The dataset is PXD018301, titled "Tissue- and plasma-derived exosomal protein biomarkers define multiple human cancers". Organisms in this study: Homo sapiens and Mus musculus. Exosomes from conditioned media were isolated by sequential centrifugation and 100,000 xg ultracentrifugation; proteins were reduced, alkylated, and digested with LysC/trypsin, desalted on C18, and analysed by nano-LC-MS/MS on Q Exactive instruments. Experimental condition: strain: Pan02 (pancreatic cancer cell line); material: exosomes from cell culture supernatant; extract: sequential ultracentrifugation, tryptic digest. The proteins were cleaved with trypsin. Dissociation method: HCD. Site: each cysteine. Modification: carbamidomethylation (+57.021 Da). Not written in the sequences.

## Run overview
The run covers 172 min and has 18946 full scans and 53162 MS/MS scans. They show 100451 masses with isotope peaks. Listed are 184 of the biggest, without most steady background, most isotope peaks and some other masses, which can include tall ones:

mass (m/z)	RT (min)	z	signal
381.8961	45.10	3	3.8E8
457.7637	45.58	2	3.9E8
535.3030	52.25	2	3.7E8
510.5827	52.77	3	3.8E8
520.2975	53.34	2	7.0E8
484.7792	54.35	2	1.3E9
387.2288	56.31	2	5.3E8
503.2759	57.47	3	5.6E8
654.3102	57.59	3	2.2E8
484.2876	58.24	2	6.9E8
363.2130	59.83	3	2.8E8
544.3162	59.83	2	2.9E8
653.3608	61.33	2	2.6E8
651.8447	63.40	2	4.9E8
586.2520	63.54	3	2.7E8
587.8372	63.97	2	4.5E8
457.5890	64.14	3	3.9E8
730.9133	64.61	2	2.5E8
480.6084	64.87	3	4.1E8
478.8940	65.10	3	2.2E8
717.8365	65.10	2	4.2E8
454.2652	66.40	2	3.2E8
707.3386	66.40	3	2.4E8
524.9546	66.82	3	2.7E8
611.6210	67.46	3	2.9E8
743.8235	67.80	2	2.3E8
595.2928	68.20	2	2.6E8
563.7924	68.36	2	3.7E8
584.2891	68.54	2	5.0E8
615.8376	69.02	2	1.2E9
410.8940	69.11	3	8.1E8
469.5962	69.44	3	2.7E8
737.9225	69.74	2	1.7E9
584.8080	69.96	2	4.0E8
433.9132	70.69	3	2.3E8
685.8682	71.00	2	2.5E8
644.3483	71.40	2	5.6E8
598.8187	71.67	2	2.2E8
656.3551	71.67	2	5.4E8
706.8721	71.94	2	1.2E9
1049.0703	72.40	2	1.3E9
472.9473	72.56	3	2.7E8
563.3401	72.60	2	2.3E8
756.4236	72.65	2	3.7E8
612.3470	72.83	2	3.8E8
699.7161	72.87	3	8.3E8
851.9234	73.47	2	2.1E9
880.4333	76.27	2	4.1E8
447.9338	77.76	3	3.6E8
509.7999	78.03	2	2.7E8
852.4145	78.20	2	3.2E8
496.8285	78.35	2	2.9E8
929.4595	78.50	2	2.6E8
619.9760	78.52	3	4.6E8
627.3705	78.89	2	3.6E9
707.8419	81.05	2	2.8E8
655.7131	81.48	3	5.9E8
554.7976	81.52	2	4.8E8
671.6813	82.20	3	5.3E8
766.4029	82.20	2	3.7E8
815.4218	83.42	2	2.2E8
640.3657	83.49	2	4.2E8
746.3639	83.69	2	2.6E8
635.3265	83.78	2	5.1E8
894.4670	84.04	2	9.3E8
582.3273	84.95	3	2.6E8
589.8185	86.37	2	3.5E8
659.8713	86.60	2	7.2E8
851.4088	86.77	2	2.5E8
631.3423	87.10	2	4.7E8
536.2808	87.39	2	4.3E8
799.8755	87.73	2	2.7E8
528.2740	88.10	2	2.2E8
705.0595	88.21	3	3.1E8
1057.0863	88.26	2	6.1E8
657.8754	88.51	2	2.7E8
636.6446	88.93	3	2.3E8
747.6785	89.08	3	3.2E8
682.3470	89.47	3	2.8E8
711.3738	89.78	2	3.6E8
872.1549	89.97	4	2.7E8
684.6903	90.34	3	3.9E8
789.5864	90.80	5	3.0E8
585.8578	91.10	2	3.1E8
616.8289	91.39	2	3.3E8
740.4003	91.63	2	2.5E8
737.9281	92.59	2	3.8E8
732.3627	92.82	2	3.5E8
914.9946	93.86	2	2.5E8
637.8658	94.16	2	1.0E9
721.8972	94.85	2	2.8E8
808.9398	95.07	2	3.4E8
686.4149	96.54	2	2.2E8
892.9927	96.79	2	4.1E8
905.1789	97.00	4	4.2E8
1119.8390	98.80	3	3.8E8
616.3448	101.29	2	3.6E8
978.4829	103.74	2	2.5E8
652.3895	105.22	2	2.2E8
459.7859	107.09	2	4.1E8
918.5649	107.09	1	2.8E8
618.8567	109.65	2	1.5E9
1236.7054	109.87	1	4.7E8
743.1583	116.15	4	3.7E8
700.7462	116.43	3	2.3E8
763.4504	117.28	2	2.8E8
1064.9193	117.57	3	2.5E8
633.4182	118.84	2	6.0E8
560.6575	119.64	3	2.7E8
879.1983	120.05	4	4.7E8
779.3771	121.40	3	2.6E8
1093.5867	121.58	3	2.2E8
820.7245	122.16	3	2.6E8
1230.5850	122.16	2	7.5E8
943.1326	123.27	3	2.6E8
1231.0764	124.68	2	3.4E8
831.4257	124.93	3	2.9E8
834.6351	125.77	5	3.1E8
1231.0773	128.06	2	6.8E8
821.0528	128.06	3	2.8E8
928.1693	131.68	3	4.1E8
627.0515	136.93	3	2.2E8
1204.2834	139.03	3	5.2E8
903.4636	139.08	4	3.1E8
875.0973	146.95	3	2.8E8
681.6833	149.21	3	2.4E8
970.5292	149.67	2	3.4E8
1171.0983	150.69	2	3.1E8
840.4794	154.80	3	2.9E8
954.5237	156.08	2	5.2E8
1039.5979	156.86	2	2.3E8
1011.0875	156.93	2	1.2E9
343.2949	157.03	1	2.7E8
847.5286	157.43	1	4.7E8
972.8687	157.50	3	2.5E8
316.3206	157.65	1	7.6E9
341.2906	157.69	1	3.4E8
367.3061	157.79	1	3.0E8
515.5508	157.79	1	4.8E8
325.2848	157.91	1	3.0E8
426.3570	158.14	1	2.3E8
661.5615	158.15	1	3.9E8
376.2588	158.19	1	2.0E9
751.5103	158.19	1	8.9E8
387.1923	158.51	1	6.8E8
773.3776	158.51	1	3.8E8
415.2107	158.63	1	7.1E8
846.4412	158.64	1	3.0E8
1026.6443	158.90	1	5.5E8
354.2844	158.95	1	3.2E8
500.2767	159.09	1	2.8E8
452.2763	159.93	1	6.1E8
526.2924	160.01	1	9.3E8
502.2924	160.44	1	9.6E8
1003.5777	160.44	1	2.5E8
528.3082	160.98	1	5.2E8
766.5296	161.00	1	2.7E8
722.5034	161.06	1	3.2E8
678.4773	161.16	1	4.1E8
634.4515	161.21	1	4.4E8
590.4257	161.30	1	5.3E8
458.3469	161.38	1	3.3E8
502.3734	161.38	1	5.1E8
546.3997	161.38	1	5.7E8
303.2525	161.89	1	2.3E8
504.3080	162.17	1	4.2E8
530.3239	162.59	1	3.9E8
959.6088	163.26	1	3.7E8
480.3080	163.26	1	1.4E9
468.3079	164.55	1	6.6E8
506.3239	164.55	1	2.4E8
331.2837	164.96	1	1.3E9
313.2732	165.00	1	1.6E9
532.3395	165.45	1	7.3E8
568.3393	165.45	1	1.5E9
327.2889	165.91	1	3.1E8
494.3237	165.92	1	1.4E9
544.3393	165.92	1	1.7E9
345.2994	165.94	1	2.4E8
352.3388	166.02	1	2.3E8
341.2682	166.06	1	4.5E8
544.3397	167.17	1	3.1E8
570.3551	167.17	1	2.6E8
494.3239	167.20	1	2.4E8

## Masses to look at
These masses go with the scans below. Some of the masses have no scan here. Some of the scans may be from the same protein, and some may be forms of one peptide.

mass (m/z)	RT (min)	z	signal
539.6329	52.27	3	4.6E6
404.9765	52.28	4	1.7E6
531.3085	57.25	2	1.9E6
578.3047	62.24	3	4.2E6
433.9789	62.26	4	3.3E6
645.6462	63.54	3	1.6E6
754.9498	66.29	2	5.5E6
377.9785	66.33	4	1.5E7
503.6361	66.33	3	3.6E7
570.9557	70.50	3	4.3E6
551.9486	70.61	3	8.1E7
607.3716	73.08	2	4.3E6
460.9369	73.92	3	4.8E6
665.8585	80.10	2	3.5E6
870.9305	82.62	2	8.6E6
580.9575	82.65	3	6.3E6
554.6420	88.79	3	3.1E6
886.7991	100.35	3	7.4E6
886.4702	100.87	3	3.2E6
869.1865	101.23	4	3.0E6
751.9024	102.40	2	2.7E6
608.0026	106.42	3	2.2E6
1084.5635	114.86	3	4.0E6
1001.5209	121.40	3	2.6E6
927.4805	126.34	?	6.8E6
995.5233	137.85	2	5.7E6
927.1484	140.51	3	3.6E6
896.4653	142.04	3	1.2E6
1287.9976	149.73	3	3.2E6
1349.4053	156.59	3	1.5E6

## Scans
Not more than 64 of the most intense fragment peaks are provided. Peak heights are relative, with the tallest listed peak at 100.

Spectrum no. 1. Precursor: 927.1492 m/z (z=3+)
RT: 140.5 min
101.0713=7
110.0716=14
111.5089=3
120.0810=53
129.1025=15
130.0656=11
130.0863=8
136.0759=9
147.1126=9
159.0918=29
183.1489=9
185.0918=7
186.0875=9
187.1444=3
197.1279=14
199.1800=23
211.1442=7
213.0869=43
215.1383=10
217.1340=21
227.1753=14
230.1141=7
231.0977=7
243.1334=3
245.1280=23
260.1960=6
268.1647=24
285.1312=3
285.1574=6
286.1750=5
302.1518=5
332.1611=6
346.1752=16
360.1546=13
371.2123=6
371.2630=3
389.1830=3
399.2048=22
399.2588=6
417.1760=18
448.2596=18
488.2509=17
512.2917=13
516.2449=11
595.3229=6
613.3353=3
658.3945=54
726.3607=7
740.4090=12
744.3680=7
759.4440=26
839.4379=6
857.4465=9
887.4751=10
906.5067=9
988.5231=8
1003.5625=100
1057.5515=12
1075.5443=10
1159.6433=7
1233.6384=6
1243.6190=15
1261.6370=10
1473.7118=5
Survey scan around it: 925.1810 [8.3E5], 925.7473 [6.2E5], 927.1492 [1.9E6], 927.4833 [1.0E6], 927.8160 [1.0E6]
Identified fragments:
- 147.1126: y1
- 260.1960: y2
- 448.2596: y4
- 658.3945: y6
- 759.4440: y7
- 906.5067: y8
- 1003.5625: y9
- 1159.6433: y11
- 227.1753: b2
- 740.4090: b6
- 887.4751: b7
- 988.5231: b8
- 1075.5443: b9
- 1261.6370: b10
- 1473.7118: b12
- 129.1025: y1-H2O
- 130.0863: y1-NH3
- 1057.5515: b9-H2O
- 1243.6190: b10-H2O
- 199.1800: a2
- 1233.6384: a10
- 183.1489: int(PI-CO)
- 185.0918: int(PD-CO)
- 187.1444: int(IT-CO)
- 197.1279: int(VP)
- 211.1442: int(PI)
- 213.0869: int(PD)
- 215.1383: int(IT)
- 217.1340: int(PF-CO)
- 230.1141: int(TQ)
- 245.1280: int(PF)
- 268.1647: int(PIG)
- 302.1518: int(IGM)
- 346.1752: int(PFT)
- 360.1546: int(PDF)
- 399.2048: int(PIGM)
- 417.1760: int(PDFG)
- 512.2917: int(PIGML)
- 516.2449: int(PDFGV)
- 613.3353: int(PFTPIG)
- 101.0713: immonium Q
- 110.0716: immonium H
- 120.0810: immonium F
- 159.0918: immonium W
Proposed peptide: LITQFHFTSWPDFGVPFTPIGMLK
Estimated confidence: 0.99
Source protein: Receptor-type tyrosine-protein phosphatase alpha (Ptpra, P18052)

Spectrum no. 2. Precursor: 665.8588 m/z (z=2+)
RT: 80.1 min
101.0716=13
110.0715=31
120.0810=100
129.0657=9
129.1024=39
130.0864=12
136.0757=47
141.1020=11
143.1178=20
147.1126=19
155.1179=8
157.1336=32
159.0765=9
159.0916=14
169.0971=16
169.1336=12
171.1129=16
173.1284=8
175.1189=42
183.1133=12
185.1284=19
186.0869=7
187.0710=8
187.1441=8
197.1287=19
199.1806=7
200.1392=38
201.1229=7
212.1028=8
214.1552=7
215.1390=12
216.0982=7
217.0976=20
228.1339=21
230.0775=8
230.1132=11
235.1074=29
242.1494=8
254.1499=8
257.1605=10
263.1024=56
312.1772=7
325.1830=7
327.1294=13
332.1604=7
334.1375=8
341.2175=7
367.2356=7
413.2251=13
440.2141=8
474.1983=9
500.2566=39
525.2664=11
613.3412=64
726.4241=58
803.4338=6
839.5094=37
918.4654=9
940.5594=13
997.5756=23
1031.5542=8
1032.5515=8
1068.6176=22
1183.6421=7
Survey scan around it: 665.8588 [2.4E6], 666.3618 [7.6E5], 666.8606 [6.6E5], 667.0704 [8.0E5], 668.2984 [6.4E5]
Identified fragments:
- 175.1189: y1
- 312.1772: y2
- 413.2251: y3
- 500.2566: y4
- 613.3412: y5
- 726.4241: y6
- 839.5094: y7
- 940.5594: y8
- 997.5756: y9
- 1068.6176: y10
- 1183.6421: y11
- 263.1024: b2
- 334.1375: b3
- 474.1983: b5-H2O
- 235.1074: a2
- 101.0716: int(AG-CO)
- 129.0657: int(AG)
- 159.0765: int(GT)
- 173.1284: int(LS-CO)
- 183.1133: int(LS-H2O)
- 187.0710: int(DA)
- 187.1441: int(TL-CO)
- 197.1287: int(TL-H2O)
- 201.1229: int(LS)
- 212.1028: int(AGT-H2O)
- 215.1390: int(TL)
- 230.1132: int(AGT)
- 110.0715: immonium H
- 120.0810: immonium F
Proposed peptide: FDAGTLLLSTHR
Estimated confidence: 0.99
Source protein: Vacuolar protein-sorting-associated protein 36 (Vps36, Q91XD6)

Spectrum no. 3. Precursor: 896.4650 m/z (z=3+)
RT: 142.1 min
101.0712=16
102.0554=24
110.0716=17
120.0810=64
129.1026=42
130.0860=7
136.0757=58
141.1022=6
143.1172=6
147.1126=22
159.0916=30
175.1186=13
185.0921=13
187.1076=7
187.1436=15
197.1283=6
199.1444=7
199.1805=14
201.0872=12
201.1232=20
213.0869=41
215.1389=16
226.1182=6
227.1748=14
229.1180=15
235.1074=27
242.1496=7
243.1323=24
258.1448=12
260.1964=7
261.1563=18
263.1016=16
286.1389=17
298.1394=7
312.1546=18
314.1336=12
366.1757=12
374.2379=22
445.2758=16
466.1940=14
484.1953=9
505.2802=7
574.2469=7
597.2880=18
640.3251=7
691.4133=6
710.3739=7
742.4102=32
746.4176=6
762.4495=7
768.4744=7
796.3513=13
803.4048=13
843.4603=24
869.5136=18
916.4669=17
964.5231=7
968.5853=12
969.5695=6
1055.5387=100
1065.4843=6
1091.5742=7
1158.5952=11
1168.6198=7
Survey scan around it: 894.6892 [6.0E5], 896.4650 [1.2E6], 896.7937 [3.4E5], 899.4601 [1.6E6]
Identified fragments:
- 147.1126: y1
- 260.1964: y2
- 374.2379: y4
- 445.2758: y5
- 742.4102: y8
- 843.4603: y9
- 1055.5387: y11
- 1168.6198: y12
- 263.1016: b2
- 574.2469: b5
- 1065.4843: b10
- 129.1026: y1-H2O
- 130.0860: y1-NH3
- 235.1074: a2
- 258.1448: int(LSG)
- 298.1394: int(PAE)
- 312.1546: int(PDV)
- 314.1336: int(PDT)
- 102.0554: immonium E
- 120.0810: immonium F
- 136.0757: immonium Y
Proposed peptide: DFPDVLSGAYIIEVIPDTPAEAGGLK
Estimated confidence: 0.65
Alternatives: DFPDVISGAYIIEVIPDTPAEAGGLK (confidence 0.25)
Source protein: Serine protease HTRA1 (Htra1, Q9R118)

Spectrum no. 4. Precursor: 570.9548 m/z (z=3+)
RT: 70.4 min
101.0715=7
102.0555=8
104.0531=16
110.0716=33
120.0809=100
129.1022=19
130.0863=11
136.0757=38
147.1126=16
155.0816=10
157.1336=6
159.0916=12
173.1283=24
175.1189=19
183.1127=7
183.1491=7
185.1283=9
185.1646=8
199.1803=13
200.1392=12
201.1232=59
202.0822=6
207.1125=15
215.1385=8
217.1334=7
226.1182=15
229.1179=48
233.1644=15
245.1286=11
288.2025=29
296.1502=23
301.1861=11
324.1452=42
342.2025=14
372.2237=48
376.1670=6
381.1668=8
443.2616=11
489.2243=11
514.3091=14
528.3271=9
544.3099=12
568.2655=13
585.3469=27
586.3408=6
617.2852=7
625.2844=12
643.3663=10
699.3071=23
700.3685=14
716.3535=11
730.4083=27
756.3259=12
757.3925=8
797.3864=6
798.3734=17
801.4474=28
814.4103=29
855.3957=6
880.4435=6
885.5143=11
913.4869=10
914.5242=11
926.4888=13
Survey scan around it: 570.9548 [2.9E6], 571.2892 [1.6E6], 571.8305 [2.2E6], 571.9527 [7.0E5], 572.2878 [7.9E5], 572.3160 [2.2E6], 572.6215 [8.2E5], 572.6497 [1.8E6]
Identified fragments: none made
Proposed peptide: no reliable match

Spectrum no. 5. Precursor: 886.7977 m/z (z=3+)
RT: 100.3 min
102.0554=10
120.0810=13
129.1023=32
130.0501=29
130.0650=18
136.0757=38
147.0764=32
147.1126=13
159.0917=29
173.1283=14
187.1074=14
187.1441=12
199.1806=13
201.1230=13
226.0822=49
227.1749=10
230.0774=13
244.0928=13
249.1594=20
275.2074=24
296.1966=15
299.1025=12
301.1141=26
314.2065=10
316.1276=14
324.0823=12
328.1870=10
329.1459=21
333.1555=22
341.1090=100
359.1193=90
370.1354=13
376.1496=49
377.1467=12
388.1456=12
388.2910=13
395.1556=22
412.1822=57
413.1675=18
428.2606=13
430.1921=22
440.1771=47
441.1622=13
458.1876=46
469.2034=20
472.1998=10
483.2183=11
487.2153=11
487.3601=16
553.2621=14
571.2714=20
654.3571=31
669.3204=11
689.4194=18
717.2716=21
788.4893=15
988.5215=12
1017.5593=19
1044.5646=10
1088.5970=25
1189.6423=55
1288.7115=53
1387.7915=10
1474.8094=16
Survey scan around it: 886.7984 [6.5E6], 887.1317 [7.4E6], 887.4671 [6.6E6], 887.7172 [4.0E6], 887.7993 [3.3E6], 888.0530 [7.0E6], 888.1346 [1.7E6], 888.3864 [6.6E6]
Identified fragments:
- 147.1126: y1
- 275.2074: y2
- 388.2910: y3
- 487.3601: y4
- 689.4194: y6
- 788.4893: y7
- 1017.5593: y9
- 1088.5970: y10
- 1189.6423: y11
- 1288.7115: y12
- 1387.7915: y13
- 1474.8094: y14
- 1044.5646: y20 2+
- 244.0928: b2
- 359.1193: b3
- 458.1876: b4
- 571.2714: b5
- 129.1023: y1-H2O
- 226.0822: b2-H2O
- 341.1090: b3-H2O
- 440.1771: b4-H2O
- 441.1622: b4-NH3
- 553.2621: b5-H2O
- 102.0554: a1
- 430.1921: a4
- 173.1283: int(IS-CO)
- 187.1074: int(SV)
- 199.1806: int(II-CO)
- 201.1230: int(IS)
- 227.1749: int(II)
- 230.0774: int(ND)
- 296.1966: int(IIS-H2O)
- 301.1141: int(N[Deamidated]GQ)
- 314.2065: int(IIS)
- 328.1870: int(DVI)
- 329.1459: int(NDV)
- 388.1456: int(N[Deamidated]GQS)
Proposed peptide: ENDVIISIN[Deamidated]GQSVVTANDVSDVIKK
Estimated confidence: 0.90
Source protein: Serine protease HTRA1 (Htra1, Q9R118)

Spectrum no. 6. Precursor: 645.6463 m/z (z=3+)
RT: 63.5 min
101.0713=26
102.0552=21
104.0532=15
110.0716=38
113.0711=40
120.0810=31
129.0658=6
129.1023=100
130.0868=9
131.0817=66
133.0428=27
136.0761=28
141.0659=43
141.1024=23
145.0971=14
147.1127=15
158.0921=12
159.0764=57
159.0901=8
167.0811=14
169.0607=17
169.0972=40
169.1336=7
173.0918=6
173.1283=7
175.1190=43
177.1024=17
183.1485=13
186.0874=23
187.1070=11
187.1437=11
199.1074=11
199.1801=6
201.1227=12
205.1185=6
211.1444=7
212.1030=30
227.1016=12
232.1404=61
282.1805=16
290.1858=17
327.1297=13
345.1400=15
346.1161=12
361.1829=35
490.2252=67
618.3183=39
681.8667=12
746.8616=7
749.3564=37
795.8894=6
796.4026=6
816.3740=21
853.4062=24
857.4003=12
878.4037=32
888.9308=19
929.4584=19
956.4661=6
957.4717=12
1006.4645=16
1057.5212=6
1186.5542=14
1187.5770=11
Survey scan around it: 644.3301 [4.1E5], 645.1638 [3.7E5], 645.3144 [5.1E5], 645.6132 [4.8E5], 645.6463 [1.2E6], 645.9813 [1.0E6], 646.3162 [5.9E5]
Identified fragments:
- 175.1190: y1
- 232.1404: y2
- 361.1829: y3
- 490.2252: y4
- 618.3183: y5
- 749.3564: y6
- 878.4037: y7
- 1006.4645: y8
- 795.8894: y13 2+
- 853.4062: y14 2+
- 888.9308: y15 2+
- 159.0764: b2
- 345.1400: b4
- 816.3740: b8
- 929.4584: b9
- 1057.5212: b10
- 1186.5542: b11
- 158.0921: y1-NH3
- 141.0659: b2-H2O
- 212.1030: b3-H2O
- 327.1297: b4-H2O
- 131.0817: a2
- 145.0971: int(TA-CO)
- 173.0918: int(TA)
- 173.1283: int(VT-CO)
- 201.1227: int(VT)
- 101.0713: immonium Q
- 102.0552: immonium E
- 104.0532: immonium M
Proposed peptide: GTADVTRDLQEMKEEGR
Estimated confidence: 0.99
Source protein: Solute carrier family 2, facilitated glucose transporter member 1 (Slc2a1, P17809)

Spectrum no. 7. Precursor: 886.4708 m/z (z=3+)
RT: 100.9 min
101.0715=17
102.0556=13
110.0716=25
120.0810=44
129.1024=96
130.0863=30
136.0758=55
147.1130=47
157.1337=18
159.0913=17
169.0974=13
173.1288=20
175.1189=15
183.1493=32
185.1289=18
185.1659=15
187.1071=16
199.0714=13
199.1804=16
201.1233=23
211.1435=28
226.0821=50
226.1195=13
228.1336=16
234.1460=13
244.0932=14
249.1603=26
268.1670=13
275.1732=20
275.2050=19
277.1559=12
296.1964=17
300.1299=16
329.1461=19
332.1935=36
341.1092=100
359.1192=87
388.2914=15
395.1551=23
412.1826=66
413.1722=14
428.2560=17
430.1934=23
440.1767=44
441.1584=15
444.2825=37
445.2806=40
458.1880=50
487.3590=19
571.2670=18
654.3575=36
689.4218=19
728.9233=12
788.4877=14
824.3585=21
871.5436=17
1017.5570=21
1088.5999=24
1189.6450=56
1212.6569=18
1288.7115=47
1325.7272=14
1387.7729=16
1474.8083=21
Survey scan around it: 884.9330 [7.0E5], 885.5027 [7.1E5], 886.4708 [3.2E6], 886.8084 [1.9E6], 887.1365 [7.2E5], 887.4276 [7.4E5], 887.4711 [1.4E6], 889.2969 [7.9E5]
Relative to scan 5, this peptide measures about 0.98 Da lighter. The peaks in common include that scan's y6, y7, y9, y10, y11, y12, y13 and y14.
Identified fragments:
- 147.1130: y1
- 275.2050: y2
- 388.2914: y3
- 487.3590: y4
- 689.4218: y6
- 788.4877: y7
- 1017.5570: y9
- 1088.5999: y10
- 1189.6450: y11
- 1288.7115: y12
- 1387.7729: y13
- 1474.8083: y14
- 244.0932: b2
- 359.1192: b3
- 458.1880: b4
- 571.2670: b5
- 129.1024: y1-H2O
- 130.0863: y1-NH3
- 226.0821: b2-H2O
- 341.1092: b3-H2O
- 440.1767: b4-H2O
- 441.1584: b4-NH3
- 102.0556: a1
- 430.1934: a4
- 169.0974: int(SV-H2O)
- 173.1288: int(IS-CO)
- 187.1071: int(SV)
- 201.1233: int(IS)
- 228.1336: int(IN)
- 300.1299: int(NGQ)
- 329.1461: int(NDV)
- 101.0715: immonium Q
Proposed peptide: ENDVIISINGQSVVTANDVSDVIKK
Estimated confidence: 0.99
Source protein: Serine protease HTRA1 (Htra1, Q9R118)

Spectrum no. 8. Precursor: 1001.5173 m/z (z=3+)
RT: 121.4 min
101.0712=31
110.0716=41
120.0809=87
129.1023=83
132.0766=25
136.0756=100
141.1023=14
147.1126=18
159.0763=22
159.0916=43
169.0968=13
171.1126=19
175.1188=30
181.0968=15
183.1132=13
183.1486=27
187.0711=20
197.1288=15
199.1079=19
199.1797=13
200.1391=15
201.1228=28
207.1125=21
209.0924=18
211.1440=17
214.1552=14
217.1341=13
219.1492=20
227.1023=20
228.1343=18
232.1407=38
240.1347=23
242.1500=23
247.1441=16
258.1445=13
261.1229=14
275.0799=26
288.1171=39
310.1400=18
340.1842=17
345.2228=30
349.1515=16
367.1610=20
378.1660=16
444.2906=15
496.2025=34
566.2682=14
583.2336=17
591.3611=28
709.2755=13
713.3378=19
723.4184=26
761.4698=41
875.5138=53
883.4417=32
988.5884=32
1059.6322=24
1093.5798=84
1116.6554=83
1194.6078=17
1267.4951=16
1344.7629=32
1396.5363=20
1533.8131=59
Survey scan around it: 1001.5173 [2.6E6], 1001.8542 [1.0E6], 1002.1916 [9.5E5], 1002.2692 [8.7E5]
Identified fragments:
- 175.1188: y1
- 566.2682: y4
- 713.3378: y5
- 883.4417: y7
- 1093.5798: y9
- 1533.8131: y13
- 227.1023: b2
- 209.0924: b2-H2O
- 310.1400: b3-H2O
- 367.1610: b4-H2O
- 496.2025: b5-H2O
- 583.2336: b6-H2O
- 199.1079: a2
- 240.1347: int(SGL-H2O)
- 258.1445: int(SGL)
- 288.1171: int(TGE)
- 340.1842: int(PEL)
- 101.0712: immonium Q
- 120.0809: immonium F
- 136.0756: immonium Y
Proposed peptide: EPTGESSGLQLLEKPELTPLGIFYNNR
Estimated confidence: 0.90
Source protein: Cell surface hyaluronidase (Cemip2, Q5FWI3)
Probable second peptide in the scan: NCGSFTREEADEYVDIGALNGIFVLGR (3+, m/z 1001.48): y2 232.1407, b2 275.0799, y3 345.2228, y4 444.2906, y5 591.3611, y7 761.4698, y8 875.5138, y9 988.5884, y10 1059.6322, y11 1116.6554, b11 1267.4951, y13 1344.7629, b12 1396.5363

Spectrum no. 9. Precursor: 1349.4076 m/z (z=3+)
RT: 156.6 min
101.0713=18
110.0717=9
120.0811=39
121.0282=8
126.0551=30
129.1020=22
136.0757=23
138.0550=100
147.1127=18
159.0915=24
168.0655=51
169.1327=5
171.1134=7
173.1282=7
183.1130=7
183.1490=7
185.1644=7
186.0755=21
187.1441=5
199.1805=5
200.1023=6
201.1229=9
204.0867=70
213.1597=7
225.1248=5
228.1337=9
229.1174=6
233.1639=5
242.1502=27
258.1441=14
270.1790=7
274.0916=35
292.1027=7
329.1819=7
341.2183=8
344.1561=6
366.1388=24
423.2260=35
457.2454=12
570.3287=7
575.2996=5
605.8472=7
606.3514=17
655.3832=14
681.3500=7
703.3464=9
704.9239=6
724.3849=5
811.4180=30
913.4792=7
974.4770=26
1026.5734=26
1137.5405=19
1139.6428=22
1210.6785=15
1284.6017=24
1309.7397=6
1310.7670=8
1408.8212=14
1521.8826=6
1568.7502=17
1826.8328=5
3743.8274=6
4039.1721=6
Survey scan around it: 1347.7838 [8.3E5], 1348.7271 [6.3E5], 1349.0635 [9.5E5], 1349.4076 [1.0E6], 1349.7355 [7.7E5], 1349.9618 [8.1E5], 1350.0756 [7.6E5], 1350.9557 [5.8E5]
Identified fragments:
- 147.1127: y1
- 423.2260: y3
- 724.3849: y6
- 811.4180: y7
- 974.4770: y8
- 1137.5405: y9
- 1284.6017: y10
- 1568.7502: y13
- 575.2996: b5
- 703.3464: b6
- 913.4792: b8
- 457.2454: b8 2+
- 1026.5734: b9
- 1139.6428: b10
- 570.3287: b10 2+
- 1210.6785: b11
- 605.8472: b11 2+
- 1309.7397: b12
- 655.3832: b12 2+
- 1408.8212: b13
- 704.9239: b13 2+
- 1521.8826: b14
- 129.1020: y1-H2O
- 258.1441: y2-H2O
- 228.1337: a3
- 270.1790: int(AVV)
- 329.1819: int(QLS)
- 341.2183: int(VLQ)
- 344.1561: int(SQQ)
- 101.0713: immonium Q
- 120.0811: immonium F
- 136.0757: immonium Y
- 606.3514: b11 2+ iso1
Proposed peptide: SPAYRQPILIAVVLQLSQQLSGINAVFYYSTSIFEK via the M+2 peak
Estimated confidence: 0.85
Source protein: Solute carrier family 2, facilitated glucose transporter member 1 (Slc2a1, P17809)

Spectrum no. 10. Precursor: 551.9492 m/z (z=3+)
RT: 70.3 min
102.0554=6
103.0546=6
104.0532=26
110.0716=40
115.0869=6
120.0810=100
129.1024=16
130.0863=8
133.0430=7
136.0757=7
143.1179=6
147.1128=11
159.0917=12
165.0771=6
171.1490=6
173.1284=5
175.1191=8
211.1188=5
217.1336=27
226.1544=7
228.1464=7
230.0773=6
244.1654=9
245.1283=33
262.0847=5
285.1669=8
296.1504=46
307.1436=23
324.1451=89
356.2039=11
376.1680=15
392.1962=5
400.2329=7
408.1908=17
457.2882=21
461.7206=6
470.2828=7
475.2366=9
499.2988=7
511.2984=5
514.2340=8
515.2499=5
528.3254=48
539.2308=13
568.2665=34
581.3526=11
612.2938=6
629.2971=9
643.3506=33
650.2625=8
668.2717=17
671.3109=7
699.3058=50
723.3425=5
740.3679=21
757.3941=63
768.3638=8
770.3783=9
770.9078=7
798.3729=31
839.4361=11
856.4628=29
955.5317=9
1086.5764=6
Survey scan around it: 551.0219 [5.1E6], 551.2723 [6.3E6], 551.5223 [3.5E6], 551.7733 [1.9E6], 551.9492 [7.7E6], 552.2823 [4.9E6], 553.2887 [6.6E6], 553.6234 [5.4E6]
Identified fragments:
- 147.1128: y1
- 244.1654: y2
- 457.2882: y4
- 528.3254: y5
- 643.3506: y6
- 757.3941: y7
- 856.4628: y8
- 955.5317: y9
- 1086.5764: y10
- 324.1451: b2
- 568.2665: b4
- 699.3058: b5
- 798.3729: b6
- 129.1024: y1-H2O
- 130.0863: y1-NH3
- 226.1544: y2-H2O
- 511.2984: y5-NH3
- 740.3679: y7-NH3
- 839.4361: y8-NH3
- 296.1504: a2
- 671.3109: a5
- 770.3783: a6
- 217.1336: int(PF-CO)
- 230.0773: int(ND)
- 245.1283: int(PF)
- 285.1669: int(AGR)
- 376.1680: int(PFM)
- 475.2366: int(PFMV)
- 104.0532: immonium M
- 110.0716: immonium H
- 120.0810: immonium F
- 159.0917: immonium W
Proposed peptide: HWPFMVVNDAGRPK
Estimated confidence: 0.99
Source protein: Heat shock cognate 71 kDa protein (Hspa8, P63017)

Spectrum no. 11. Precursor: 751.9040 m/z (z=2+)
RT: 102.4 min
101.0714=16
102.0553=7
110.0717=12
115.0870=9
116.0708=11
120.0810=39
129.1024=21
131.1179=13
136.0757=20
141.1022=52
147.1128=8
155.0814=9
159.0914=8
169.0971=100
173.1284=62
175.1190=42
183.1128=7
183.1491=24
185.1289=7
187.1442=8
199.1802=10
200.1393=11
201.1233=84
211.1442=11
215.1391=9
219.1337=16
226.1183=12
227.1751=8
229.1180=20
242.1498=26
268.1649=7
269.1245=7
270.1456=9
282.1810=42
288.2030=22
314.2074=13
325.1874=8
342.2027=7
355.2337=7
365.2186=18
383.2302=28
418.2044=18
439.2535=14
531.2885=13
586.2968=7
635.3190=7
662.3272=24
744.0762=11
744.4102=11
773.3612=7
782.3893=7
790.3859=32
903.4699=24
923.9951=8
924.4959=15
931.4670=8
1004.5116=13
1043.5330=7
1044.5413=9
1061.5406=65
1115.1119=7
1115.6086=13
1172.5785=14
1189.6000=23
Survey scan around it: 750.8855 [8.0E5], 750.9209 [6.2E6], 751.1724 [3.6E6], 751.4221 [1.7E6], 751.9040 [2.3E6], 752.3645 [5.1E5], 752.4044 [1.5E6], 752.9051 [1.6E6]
Identified fragments:
- 175.1190: y1
- 418.2044: y3
- 531.2885: y4
- 662.3272: y5
- 790.3859: y6
- 903.4699: y7
- 1004.5116: y8
- 1061.5406: y9
- 1189.6000: y10
- 201.1233: b2
- 314.2074: b3
- 773.3612: y6-NH3
- 1043.5330: y9-H2O
- 1172.5785: y10-NH3
- 586.2968: y10-H2O 2+
- 183.1128: b2-H2O
- 173.1284: a2
- 355.2337: int(LLQ)
- 101.0714: immonium Q
- 1044.5413: y9-H2O iso1
Proposed peptide: SLLQGTIQMIQDR
Estimated confidence: 0.99
Source protein: Cell surface hyaluronidase (Cemip2, Q5FWI3)

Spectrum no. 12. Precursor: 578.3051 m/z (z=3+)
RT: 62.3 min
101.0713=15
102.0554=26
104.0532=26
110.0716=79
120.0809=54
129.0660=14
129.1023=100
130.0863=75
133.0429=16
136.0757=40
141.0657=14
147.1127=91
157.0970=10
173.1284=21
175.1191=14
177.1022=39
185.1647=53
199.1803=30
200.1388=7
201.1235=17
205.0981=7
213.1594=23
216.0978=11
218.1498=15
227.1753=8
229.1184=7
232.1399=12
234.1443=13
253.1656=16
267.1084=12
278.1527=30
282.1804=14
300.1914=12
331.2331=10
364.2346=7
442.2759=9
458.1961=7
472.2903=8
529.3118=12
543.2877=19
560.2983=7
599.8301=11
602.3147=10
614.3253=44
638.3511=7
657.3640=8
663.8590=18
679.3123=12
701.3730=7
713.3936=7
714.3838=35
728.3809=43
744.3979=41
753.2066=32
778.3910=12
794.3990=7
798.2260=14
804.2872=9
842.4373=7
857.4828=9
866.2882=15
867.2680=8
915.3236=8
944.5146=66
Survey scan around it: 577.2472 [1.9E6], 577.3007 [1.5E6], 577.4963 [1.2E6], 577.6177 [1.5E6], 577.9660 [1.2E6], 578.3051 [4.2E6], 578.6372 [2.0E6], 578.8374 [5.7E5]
Identified fragments:
- 147.1127: y1
- 278.1527: y2
- 560.2983: y9 2+
- 614.3253: b6
- 713.3936: b7
- 543.2877: b10 2+
- 599.8301: b11 2+
- 663.8590: b12 2+
- 728.3809: b13 2+
- 129.1023: y1-H2O
- 130.0863: y1-NH3
- 253.1656: b2-NH3
- 101.0713: immonium Q
- 102.0554: immonium E
- 104.0532: immonium M
Proposed peptide: LRGTADVTRDLQEMK
Estimated confidence: 0.99
Source protein: Solute carrier family 2, facilitated glucose transporter member 1 (Slc2a1, P17809)

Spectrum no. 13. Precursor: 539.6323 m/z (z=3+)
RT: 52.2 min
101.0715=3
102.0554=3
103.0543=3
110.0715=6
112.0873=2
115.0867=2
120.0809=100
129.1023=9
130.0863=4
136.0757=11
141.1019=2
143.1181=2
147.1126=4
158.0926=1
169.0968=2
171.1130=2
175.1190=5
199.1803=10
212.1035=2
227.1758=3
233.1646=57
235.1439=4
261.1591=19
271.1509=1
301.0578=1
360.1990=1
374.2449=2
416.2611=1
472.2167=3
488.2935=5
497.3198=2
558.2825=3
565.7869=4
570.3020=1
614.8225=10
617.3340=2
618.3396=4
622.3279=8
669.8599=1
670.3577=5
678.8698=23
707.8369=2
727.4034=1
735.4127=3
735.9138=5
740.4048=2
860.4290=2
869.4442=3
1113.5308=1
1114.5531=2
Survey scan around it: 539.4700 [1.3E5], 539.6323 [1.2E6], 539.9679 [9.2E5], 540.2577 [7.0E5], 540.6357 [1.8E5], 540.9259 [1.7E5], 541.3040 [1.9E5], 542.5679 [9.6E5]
Identified fragments:
- 147.1126: y1
- 488.2935: y4
- 617.3340: y5
- 860.4290: y7
- 565.7869: y9 2+
- 678.8698: y11 2+
- 735.4127: y12 2+
- 261.1591: b2
- 374.2449: b3
- 622.3279: b10 2+
- 129.1023: y1-H2O
- 130.0863: y1-NH3
- 1113.5308: y9-NH3
- 669.8599: y11-H2O 2+
- 670.3577: y11-NH3 2+
- 233.1646: a2
- 199.1803: int(LL-CO)
- 227.1758: int(LL)
- 271.1509: int(NR)
- 497.3198: int(LINR)
- 102.0554: immonium E
- 112.0873: immonium R-NH3
- 120.0809: immonium F
- 735.9138: y12 2+ iso1
Proposed peptide: FLLINRNEENRAK
Estimated confidence: 0.99
Source protein: Solute carrier family 2, facilitated glucose transporter member 1 (Slc2a1, P17809)

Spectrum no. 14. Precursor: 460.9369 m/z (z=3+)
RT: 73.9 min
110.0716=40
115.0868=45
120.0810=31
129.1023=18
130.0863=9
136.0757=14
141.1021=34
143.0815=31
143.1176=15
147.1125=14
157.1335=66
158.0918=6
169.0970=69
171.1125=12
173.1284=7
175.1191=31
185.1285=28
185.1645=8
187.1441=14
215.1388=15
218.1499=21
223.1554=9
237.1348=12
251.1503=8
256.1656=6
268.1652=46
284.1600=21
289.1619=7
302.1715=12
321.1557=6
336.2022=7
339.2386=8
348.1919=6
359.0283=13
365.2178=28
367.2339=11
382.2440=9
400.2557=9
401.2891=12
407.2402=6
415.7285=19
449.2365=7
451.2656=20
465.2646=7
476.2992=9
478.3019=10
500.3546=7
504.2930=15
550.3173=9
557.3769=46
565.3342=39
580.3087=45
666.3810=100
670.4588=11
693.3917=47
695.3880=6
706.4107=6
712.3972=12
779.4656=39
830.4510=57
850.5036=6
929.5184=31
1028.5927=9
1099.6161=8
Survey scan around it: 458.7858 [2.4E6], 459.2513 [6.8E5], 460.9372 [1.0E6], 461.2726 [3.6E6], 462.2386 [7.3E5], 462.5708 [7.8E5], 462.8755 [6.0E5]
Identified fragments:
- 175.1191: y1
- 451.2656: y3
- 580.3087: y4
- 693.3917: y5
- 830.4510: y6
- 415.7285: y6 2+
- 929.5184: y7
- 465.2646: y7 2+
- 1028.5927: y8
- 1099.6161: y9
- 550.3173: y9 2+
- 185.1285: b2
- 158.0918: y1-NH3
- 321.1557: y2-NH3
- 157.1335: a2
- 268.1652: int(PAV)
- 336.2022: int(VVH)
- 367.2339: int(PAVV)
- 407.2402: int(AVVH)
- 504.2930: int(PAVVH)
- 110.0716: immonium H
- 136.0757: immonium Y
Proposed peptide: IAPAVVHIELYR
Estimated confidence: 0.99
Source protein: Serine protease HTRA1 (Htra1, Q9R118)

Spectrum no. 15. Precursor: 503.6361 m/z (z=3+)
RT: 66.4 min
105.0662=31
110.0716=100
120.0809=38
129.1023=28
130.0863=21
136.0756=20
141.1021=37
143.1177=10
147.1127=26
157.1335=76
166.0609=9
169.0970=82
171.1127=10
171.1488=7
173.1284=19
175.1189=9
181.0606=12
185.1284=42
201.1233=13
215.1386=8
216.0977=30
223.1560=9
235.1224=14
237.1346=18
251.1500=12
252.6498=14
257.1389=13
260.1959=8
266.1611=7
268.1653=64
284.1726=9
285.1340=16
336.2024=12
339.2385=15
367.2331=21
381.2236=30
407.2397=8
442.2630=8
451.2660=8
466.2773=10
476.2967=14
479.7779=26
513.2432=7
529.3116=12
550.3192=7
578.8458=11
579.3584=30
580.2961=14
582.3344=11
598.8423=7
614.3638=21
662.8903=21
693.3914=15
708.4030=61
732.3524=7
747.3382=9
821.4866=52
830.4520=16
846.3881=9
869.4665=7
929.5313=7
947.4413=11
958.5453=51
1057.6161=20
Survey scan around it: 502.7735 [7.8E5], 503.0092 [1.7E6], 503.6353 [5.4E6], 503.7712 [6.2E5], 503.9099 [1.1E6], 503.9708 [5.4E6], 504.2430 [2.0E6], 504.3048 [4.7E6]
Against scan 14, the neutral mass is about 128.10 Da heavier. Recurring here: that scan's b2. Shifted by that mass, divided by the ion's charge: that scan's y3 to 579.3584 (y4 here), y4 to 708.4030 (y5 here), y5 to 821.4866 (y6 here), y6 to 958.5453 (y7 here), y6 2+ to 479.7779 (y7 2+ here).
Identified fragments:
- 147.1127: y1
- 466.2773: y3
- 579.3584: y4
- 708.4030: y5
- 821.4866: y6
- 958.5453: y7
- 479.7779: y7 2+
- 1057.6161: y8
- 529.3116: y8 2+
- 578.8458: y9 2+
- 614.3638: y10 2+
- 662.8903: y11 2+
- 442.2630: y11 3+
- 185.1284: b2
- 129.1023: y1-H2O
- 130.0863: y1-NH3
- 157.1335: a2
- 141.1021: int(AP-CO)
- 143.1177: int(AV-CO)
- 169.0970: int(AP)
- 171.1127: int(AV)
- 223.1560: int(HI-CO)
- 237.1346: int(VH)
- 251.1500: int(HI)
- 268.1653: int(PAV)
- 336.2024: int(VVH)
- 367.2331: int(PAVV)
- 407.2397: int(AVVH)
- 110.0716: immonium H
- 136.0756: immonium Y
Proposed peptide: IAPAVVHIELYRK
Estimated confidence: 0.99
Source protein: Serine protease HTRA1 (Htra1, Q9R118)

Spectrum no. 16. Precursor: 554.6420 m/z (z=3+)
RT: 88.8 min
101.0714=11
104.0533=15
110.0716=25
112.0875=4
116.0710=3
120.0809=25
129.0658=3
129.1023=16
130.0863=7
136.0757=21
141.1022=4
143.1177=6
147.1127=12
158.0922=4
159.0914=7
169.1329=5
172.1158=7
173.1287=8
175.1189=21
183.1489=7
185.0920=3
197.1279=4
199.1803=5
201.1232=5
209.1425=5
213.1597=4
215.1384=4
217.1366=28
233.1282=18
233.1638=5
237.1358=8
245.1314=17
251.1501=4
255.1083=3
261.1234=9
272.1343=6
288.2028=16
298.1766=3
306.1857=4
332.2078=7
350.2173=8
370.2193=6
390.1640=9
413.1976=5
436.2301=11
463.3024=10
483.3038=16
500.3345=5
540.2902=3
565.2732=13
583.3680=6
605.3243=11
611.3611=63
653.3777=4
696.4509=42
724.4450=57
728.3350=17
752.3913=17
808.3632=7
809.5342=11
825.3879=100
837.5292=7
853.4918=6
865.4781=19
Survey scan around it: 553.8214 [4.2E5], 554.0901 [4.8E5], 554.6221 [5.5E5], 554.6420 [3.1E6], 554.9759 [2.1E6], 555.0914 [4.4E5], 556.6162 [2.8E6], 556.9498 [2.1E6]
Identified fragments:
- 175.1189: y1
- 436.2301: y3
- 565.2732: y4
- 728.3350: y5
- 825.3879: y6
- 413.1976: y6 2+
- 370.2193: b3
- 483.3038: b4
- 611.3611: b5
- 306.1857: b5 2+
- 724.4450: b6
- 837.5292: b7
- 158.0922: y1-NH3
- 272.1343: y2-NH3
- 808.3632: y6-NH3
- 583.3680: a5
- 696.4509: a6
- 809.5342: a7
- 213.1597: int(VL)
- 233.1282: int(PY-CO)
- 261.1234: int(PY)
- 390.1640: int(PYE)
- 101.0714: immonium Q
- 112.0875: immonium R-NH3
- 120.0809: immonium F
- 136.0757: immonium Y
Proposed peptide: NRVLQIIPYEFNR
Estimated confidence: 0.99
Source protein: Receptor-type tyrosine-protein phosphatase alpha (Ptpra, P18052)

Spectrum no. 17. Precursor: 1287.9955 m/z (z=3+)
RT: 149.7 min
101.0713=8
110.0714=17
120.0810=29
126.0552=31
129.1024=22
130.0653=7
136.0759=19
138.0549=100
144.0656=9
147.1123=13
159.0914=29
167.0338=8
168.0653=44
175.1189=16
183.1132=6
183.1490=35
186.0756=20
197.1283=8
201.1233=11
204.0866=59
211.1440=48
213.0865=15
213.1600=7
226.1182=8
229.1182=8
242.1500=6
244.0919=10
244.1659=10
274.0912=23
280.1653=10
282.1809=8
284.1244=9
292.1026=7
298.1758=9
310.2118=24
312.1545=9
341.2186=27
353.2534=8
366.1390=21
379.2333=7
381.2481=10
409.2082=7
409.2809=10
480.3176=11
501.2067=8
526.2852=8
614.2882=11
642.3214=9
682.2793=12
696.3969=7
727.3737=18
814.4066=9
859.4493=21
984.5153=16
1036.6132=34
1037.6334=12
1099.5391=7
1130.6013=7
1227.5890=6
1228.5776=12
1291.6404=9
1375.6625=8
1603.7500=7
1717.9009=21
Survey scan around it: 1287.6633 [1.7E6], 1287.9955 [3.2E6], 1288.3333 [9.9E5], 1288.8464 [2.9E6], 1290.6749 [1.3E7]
Identified fragments:
- 147.1123: y1
- 244.1659: y2
- 341.2186: y3
- 1036.6132: y9
- 1717.9009: y15
- 859.4493: y15 2+
- 501.2067: b4
- 614.2882: b5
- 727.3737: b6
- 814.4066: b7
- 984.5153: b9
- 1099.5391: b10
- 1228.5776: b11
- 1375.6625: b12
- 1603.7500: b14
- 129.1024: y1-H2O
- 280.1653: int(PSI-H2O)
- 284.1244: int(PGE)
- 298.1758: int(PSI)
- 310.2118: int(VLP)
- 682.2793: int(PPGEWD)
- 101.0713: immonium Q
- 120.0810: immonium F
- 159.0914: immonium W
Proposed peptide: DRNDLLSGIDEFLDQVTVLPPGEWDPSIRIEPPK via the M+1 peak
Estimated confidence: 0.90
Source protein: Sodium bicarbonate cotransporter 3 (Slc4a7, Q8BTY2)

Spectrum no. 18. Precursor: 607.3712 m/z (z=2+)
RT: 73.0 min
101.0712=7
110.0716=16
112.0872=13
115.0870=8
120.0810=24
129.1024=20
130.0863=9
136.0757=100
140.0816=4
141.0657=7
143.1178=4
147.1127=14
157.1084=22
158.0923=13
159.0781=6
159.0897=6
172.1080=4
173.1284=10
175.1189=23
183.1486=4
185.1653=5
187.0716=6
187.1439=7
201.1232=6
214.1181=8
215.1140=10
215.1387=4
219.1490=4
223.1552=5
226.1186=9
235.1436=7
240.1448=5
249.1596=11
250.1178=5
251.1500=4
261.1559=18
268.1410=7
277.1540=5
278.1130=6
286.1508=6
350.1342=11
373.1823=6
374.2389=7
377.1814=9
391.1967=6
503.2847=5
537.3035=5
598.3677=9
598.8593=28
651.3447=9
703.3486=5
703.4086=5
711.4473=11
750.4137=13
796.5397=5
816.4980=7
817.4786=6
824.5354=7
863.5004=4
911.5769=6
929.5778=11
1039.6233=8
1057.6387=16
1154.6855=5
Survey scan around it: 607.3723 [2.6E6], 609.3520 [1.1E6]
Identified fragments:
- 175.1189: y1
- 703.4086: y7
- 816.4980: y8
- 929.5778: y9
- 1057.6387: y10
- 598.3677: b5
- 711.4473: b6
- 824.5354: b7
- 911.5769: b8
- 1039.6233: b10
- 157.1084: y1-H2O
- 158.0923: y1-NH3
- 215.1140: y2-NH3
- 286.1508: y3-NH3
- 373.1823: y4-NH3
- 268.1410: b2-NH3
- 796.5397: a7
- 598.8593: p-NH3 2+
- 101.0712: immonium Q
- 112.0872: immonium R-NH3
Proposed peptide: RQLLSLLSAGR
Estimated confidence: 0.99
Source protein: A disintegrin and metalloproteinase with thrombospondin motifs 13 (ADAMTS13, Q76LX8, Homo sapiens)

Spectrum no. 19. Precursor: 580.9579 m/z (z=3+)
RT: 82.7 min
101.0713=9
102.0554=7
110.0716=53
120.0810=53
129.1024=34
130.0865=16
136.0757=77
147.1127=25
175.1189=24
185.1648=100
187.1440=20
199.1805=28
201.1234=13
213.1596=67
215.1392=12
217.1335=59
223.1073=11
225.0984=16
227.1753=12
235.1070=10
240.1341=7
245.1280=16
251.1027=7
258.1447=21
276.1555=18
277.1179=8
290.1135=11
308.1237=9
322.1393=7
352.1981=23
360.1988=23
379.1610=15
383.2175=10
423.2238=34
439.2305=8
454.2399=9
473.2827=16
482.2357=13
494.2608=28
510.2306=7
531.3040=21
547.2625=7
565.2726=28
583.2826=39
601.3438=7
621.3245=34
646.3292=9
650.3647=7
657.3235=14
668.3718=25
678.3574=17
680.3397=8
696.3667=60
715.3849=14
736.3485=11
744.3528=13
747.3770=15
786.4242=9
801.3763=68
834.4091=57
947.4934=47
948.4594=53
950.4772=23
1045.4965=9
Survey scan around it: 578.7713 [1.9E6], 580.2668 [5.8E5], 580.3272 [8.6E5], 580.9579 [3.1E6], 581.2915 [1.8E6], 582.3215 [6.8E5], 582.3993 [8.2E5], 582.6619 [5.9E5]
Identified fragments:
- 147.1127: y1
- 276.1555: y2
- 423.2238: y3
- 494.2608: y4
- 657.3235: y5
- 744.3528: y6
- 801.3763: y7
- 1045.4965: y9
- 215.1392: b2
- 352.1981: b3
- 439.2305: b4
- 583.2826: b6
- 696.3667: b7
- 129.1024: y1-H2O
- 130.0865: y1-NH3
- 258.1447: y2-H2O
- 565.2726: b6-H2O
- 678.3574: b7-H2O
- 187.1440: a2
- 668.3718: a7
- 217.1335: int(PF-CO)
- 223.1073: int(SY-CO)
- 225.0984: int(HS)
- 235.1070: int(YA)
- 245.1280: int(PF)
- 251.1027: int(SY)
- 277.1179: int(FE)
- 290.1135: int(GSY-H2O)
- 308.1237: int(GSY)
- 322.1393: int(SYA)
- 379.1610: int(GSYA)
- 102.0554: immonium E
- 110.0716: immonium H
- 120.0810: immonium F
- 136.0757: immonium Y
Proposed peptide: TLHSSGLPFGSYAFEK
Estimated confidence: 0.99
Source protein: Cell surface hyaluronidase (Cemip2, Q5FWI3)
Probable second peptide in the scan: VLISTDVWAR (2+, m/z 580.33): y1 175.1189, b2 213.1596, y4 531.3040, y5 646.3292, y6 747.3770, y7 834.4091, y8 947.4934

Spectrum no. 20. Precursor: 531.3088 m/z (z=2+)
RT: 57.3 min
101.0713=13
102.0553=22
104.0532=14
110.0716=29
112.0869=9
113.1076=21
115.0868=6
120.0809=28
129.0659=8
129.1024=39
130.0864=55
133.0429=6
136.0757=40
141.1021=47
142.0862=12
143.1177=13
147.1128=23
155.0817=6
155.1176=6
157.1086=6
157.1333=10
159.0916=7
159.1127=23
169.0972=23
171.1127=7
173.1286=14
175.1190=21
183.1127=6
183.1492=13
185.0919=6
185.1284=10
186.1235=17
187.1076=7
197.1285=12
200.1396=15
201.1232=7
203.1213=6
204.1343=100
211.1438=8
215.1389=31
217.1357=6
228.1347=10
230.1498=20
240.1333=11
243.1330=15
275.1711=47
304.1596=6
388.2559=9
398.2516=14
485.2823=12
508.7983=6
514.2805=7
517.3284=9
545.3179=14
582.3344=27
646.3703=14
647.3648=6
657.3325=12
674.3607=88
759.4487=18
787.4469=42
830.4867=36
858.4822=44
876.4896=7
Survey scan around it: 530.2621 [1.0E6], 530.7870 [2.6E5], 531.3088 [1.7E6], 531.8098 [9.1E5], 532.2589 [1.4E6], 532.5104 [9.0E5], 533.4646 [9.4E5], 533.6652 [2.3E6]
Identified fragments:
- 147.1128: y1
- 204.1343: y2
- 275.1711: y3
- 388.2559: y4
- 674.3607: b5
- 787.4469: b6
- 858.4822: b7
- 129.1024: y1-H2O
- 130.0864: y1-NH3
- 186.1235: y2-H2O
- 187.1076: y2-NH3
- 240.1333: b2-H2O
- 657.3325: b5-NH3
- 230.1498: a2
- 646.3703: a5
- 759.4487: a6
- 830.4867: a7
- 102.0553: immonium E
- 104.0532: immonium M
- 112.0869: immonium R-NH3
Proposed peptide: KELRM[Oxidation]IAGK
Estimated confidence: 0.85
Source protein: Adhesion G-protein coupled receptor F1 (Adgrf1, Q8VEC3)

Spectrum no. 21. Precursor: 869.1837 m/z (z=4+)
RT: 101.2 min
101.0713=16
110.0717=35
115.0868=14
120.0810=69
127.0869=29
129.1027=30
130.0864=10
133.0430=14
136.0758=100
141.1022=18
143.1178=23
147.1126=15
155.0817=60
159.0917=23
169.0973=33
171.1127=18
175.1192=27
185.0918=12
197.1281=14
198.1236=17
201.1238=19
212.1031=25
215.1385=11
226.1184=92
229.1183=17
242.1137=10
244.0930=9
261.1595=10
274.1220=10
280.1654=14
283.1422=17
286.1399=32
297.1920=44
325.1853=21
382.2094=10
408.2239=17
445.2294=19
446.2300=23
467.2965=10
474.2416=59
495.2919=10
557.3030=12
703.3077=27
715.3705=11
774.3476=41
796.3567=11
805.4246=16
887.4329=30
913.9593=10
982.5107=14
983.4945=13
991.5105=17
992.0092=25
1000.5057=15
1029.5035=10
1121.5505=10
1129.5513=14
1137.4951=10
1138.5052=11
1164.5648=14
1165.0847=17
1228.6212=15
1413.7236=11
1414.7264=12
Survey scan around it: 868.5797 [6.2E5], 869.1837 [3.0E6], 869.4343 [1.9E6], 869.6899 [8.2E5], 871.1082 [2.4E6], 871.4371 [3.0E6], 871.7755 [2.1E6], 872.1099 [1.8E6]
Identified fragments:
- 175.1192: y1
- 474.2416: y4
- 703.3077: y6
- 774.3476: y7
- 887.4329: y8
- 1000.5057: y9
- 1129.5513: y10
- 1228.6212: y11
- 1413.7236: y13
- 913.9593: y16 2+
- 992.0092: y18 2+
- 1121.5505: y20 2+
- 1165.0847: y21 2+
- 155.0817: b2
- 226.1184: b3
- 325.1853: b4
- 382.2094: b5
- 495.2919: b6
- 982.5107: b11
- 983.4945: y9-NH3
- 1164.5648: b23-NH3 2+
- 127.0869: a2
- 198.1236: a3
- 297.1920: a4
- 467.2965: a6
- 141.1022: int(PA-CO)
- 143.1178: int(AV-CO)
- 169.0973: int(PA)
- 171.1127: int(AV)
- 201.1238: int(ID-CO)
- 229.1183: int(ID)
- 244.0930: int(DQ)
- 286.1399: int(GID)
- 101.0713: immonium Q
- 110.0717: immonium H
- 120.0810: immonium F
- 133.0430: immonium C(cam)
- 136.0758: immonium Y
- 1414.7264: y13 iso1
Proposed peptide: GPAVGIDLGTTYSCVGVFQ[Deamidated]HGKVEIIANDQGNR
Estimated confidence: 0.80
Source protein: Heat shock cognate 71 kDa protein (Hspa8, P63017), if the peptide is right

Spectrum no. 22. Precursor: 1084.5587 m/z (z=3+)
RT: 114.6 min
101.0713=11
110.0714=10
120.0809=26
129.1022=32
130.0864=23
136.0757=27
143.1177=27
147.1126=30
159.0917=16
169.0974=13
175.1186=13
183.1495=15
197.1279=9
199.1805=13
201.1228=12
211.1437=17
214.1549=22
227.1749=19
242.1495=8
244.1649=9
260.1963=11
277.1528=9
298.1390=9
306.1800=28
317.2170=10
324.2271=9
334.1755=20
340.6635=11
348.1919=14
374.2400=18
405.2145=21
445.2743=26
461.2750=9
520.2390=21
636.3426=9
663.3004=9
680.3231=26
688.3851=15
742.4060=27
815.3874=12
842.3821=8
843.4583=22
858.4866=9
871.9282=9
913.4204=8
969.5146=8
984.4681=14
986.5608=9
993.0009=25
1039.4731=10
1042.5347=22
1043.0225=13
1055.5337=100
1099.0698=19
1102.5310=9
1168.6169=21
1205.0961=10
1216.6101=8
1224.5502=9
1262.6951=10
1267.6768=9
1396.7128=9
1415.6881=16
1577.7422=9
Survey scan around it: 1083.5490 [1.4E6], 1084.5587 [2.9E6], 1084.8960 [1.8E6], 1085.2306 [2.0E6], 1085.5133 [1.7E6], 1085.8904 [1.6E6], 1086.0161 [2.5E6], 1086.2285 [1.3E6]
Identified fragments:
- 147.1126: y1
- 260.1963: y2
- 317.2170: y3
- 374.2400: y4
- 445.2743: y5
- 742.4060: y8
- 843.4583: y9
- 1055.5337: y11
- 1168.6169: y12
- 1267.6768: y13
- 1396.7128: y14
- 680.3231: b5
- 340.6635: b5 2+
- 1039.4731: b8
- 520.2390: b8 2+
- 815.3874: b14 2+
- 871.9282: b15 2+
- 993.0009: b17 2+
- 1042.5347: b18 2+
- 1099.0698: b19 2+
- 1205.0961: b21 2+
- 129.1022: y1-H2O
- 130.0864: y1-NH3
- 663.3004: b5-NH3
- 984.4681: b17-NH3 2+
- 169.0974: int(PA)
- 183.1495: int(IP-CO)
- 199.1805: int(II-CO)
- 201.1228: int(LS)
- 211.1437: int(IP)
- 227.1749: int(II)
- 277.1528: int(YI)
- 298.1390: int(PAE)
- 348.1919: int(AYI)
- 405.2145: int(GAYI)
- 461.2750: int(AYII)
- 110.0714: immonium H
- 120.0809: immonium F
- 136.0757: immonium Y
Proposed peptide: DRHRDFPDVLSGAYIIEVIPDTPAEAGGLK
Estimated confidence: 0.70
Alternatives: DRHRDFPDVISGAYIIEVIPDTPAEAGGLK (confidence 0.30)
Source protein: Serine protease HTRA1 (Htra1, Q9R118)

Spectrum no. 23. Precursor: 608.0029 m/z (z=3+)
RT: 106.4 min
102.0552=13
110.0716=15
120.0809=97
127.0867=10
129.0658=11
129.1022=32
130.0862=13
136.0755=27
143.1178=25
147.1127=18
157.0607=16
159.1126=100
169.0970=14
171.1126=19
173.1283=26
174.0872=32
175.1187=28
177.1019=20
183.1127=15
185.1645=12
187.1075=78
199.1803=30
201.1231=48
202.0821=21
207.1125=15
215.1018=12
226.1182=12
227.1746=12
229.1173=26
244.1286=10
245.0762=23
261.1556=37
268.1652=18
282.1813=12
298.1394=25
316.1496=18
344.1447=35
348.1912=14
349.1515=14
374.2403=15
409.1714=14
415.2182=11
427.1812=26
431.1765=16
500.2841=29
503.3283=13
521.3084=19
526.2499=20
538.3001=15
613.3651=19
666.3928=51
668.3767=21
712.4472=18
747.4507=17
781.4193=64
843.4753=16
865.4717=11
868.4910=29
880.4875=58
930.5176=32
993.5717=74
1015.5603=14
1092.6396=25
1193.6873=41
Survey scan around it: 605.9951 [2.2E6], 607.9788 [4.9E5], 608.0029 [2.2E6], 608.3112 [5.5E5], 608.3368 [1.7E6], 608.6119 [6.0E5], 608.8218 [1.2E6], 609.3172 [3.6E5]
Identified fragments:
- 147.1127: y1
- 503.3283: y4
- 666.3928: y5
- 781.4193: y6
- 880.4875: y7
- 993.5717: y8
- 1092.6396: y9
- 1193.6873: y10
- 187.1075: b2
- 415.2182: b4
- 129.1022: y1-H2O
- 130.0862: y1-NH3
- 169.0970: b2-H2O
- 268.1652: b3-H2O
- 159.1126: a2
- 298.1394: int(SVE-H2O)
- 316.1496: int(SVE)
- 344.1447: int(VED)
- 431.1765: int(SVED)
- 102.0552: immonium E
- 136.0755: immonium Y
Proposed peptide: VSVEDVTVLVDYTVRK
Estimated confidence: 0.99
Source protein: Receptor-type tyrosine-protein phosphatase alpha (Ptpra, P18052)

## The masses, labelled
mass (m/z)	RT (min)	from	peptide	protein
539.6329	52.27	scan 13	FLLINRNEENRAK	Slc2a1
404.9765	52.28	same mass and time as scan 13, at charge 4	FLLINRNEENRAK	Slc2a1
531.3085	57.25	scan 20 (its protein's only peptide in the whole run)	KELRM[Oxidation]IAGK	Adgrf1 (rests on one peptide)
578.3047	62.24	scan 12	LRGTADVTRDLQEMK	Slc2a1
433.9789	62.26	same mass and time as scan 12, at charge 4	LRGTADVTRDLQEMK	Slc2a1
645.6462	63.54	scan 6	GTADVTRDLQEMKEEGR	Slc2a1
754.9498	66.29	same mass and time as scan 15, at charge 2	IAPAVVHIELYRK	Htra1
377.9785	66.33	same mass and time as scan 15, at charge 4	IAPAVVHIELYRK	Htra1
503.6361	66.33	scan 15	IAPAVVHIELYRK	Htra1
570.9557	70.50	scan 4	unknown	-
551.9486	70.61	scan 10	HWPFMVVNDAGRPK	Hspa8
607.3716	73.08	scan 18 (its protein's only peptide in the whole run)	RQLLSLLSAGR	ADAMTS13 (rests on one peptide)
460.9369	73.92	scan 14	IAPAVVHIELYR	Htra1
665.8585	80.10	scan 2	FDAGTLLLSTHR	Vps36
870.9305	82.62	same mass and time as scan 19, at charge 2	TLHSSGLPFGSYAFEK	Cemip2
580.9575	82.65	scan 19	TLHSSGLPFGSYAFEK	Cemip2
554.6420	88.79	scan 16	NRVLQIIPYEFNR	Ptpra
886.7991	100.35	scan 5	ENDVIISIN[Deamidated]GQSVVTANDVSDVIKK	Htra1
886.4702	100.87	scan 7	ENDVIISINGQSVVTANDVSDVIKK	Htra1
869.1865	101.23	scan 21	GPAVGIDLGTTYSCVGVFQ[Deamidated]HGKVEIIANDQGNR (uncertain)	Hspa8, if the peptide is right
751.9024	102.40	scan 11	SLLQGTIQMIQDR	Cemip2
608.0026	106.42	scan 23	VSVEDVTVLVDYTVRK	Ptpra
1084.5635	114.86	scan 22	DRHRDFPDVLSGAYIIEVIPDTPAEAGGLK (I or L uncertain)	Htra1
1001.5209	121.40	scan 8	EPTGESSGLQLLEKPELTPLGIFYNNR	Cemip2
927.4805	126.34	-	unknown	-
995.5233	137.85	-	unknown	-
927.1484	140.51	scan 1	LITQFHFTSWPDFGVPFTPIGMLK	Ptpra
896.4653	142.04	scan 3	DFPDVLSGAYIIEVIPDTPAEAGGLK (I or L uncertain)	Htra1
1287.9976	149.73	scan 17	DRNDLLSGIDEFLDQVTVLPPGEWDPSIRIEPPK via the M+1 peak	Slc4a7
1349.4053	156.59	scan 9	SPAYRQPILIAVVLQLSQQLSGINAVFYYSTSIFEK via the M+2 peak	Slc2a1

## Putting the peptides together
- Scans 1, 16 and 23: 3 peptides of Receptor-type tyrosine-protein phosphatase alpha (Ptpra, P18052). These scans cover residues 394-409, 426-449 and 589-601 of its 829 residues.
- Scans 3, 5, 7, 14, 15 and 22: 5 peptides of Serine protease HTRA1 (Htra1, Q9R118). These scans cover residues 179-191 and 400-454 of its 480 residues.
- Scans 6, 9, 12 and 13: 4 peptides of Solute carrier family 2, facilitated glucose transporter member 1 (Slc2a1, P17809). These scans cover residues 213-225, 231-249 and 265-300 of its 492 residues.
- Scans 8, 11 and 19: 3 peptides of Cell surface hyaluronidase (Cemip2, Q5FWI3). These scans cover residues 246-261, 321-333 and 694-720 of its 1383 residues.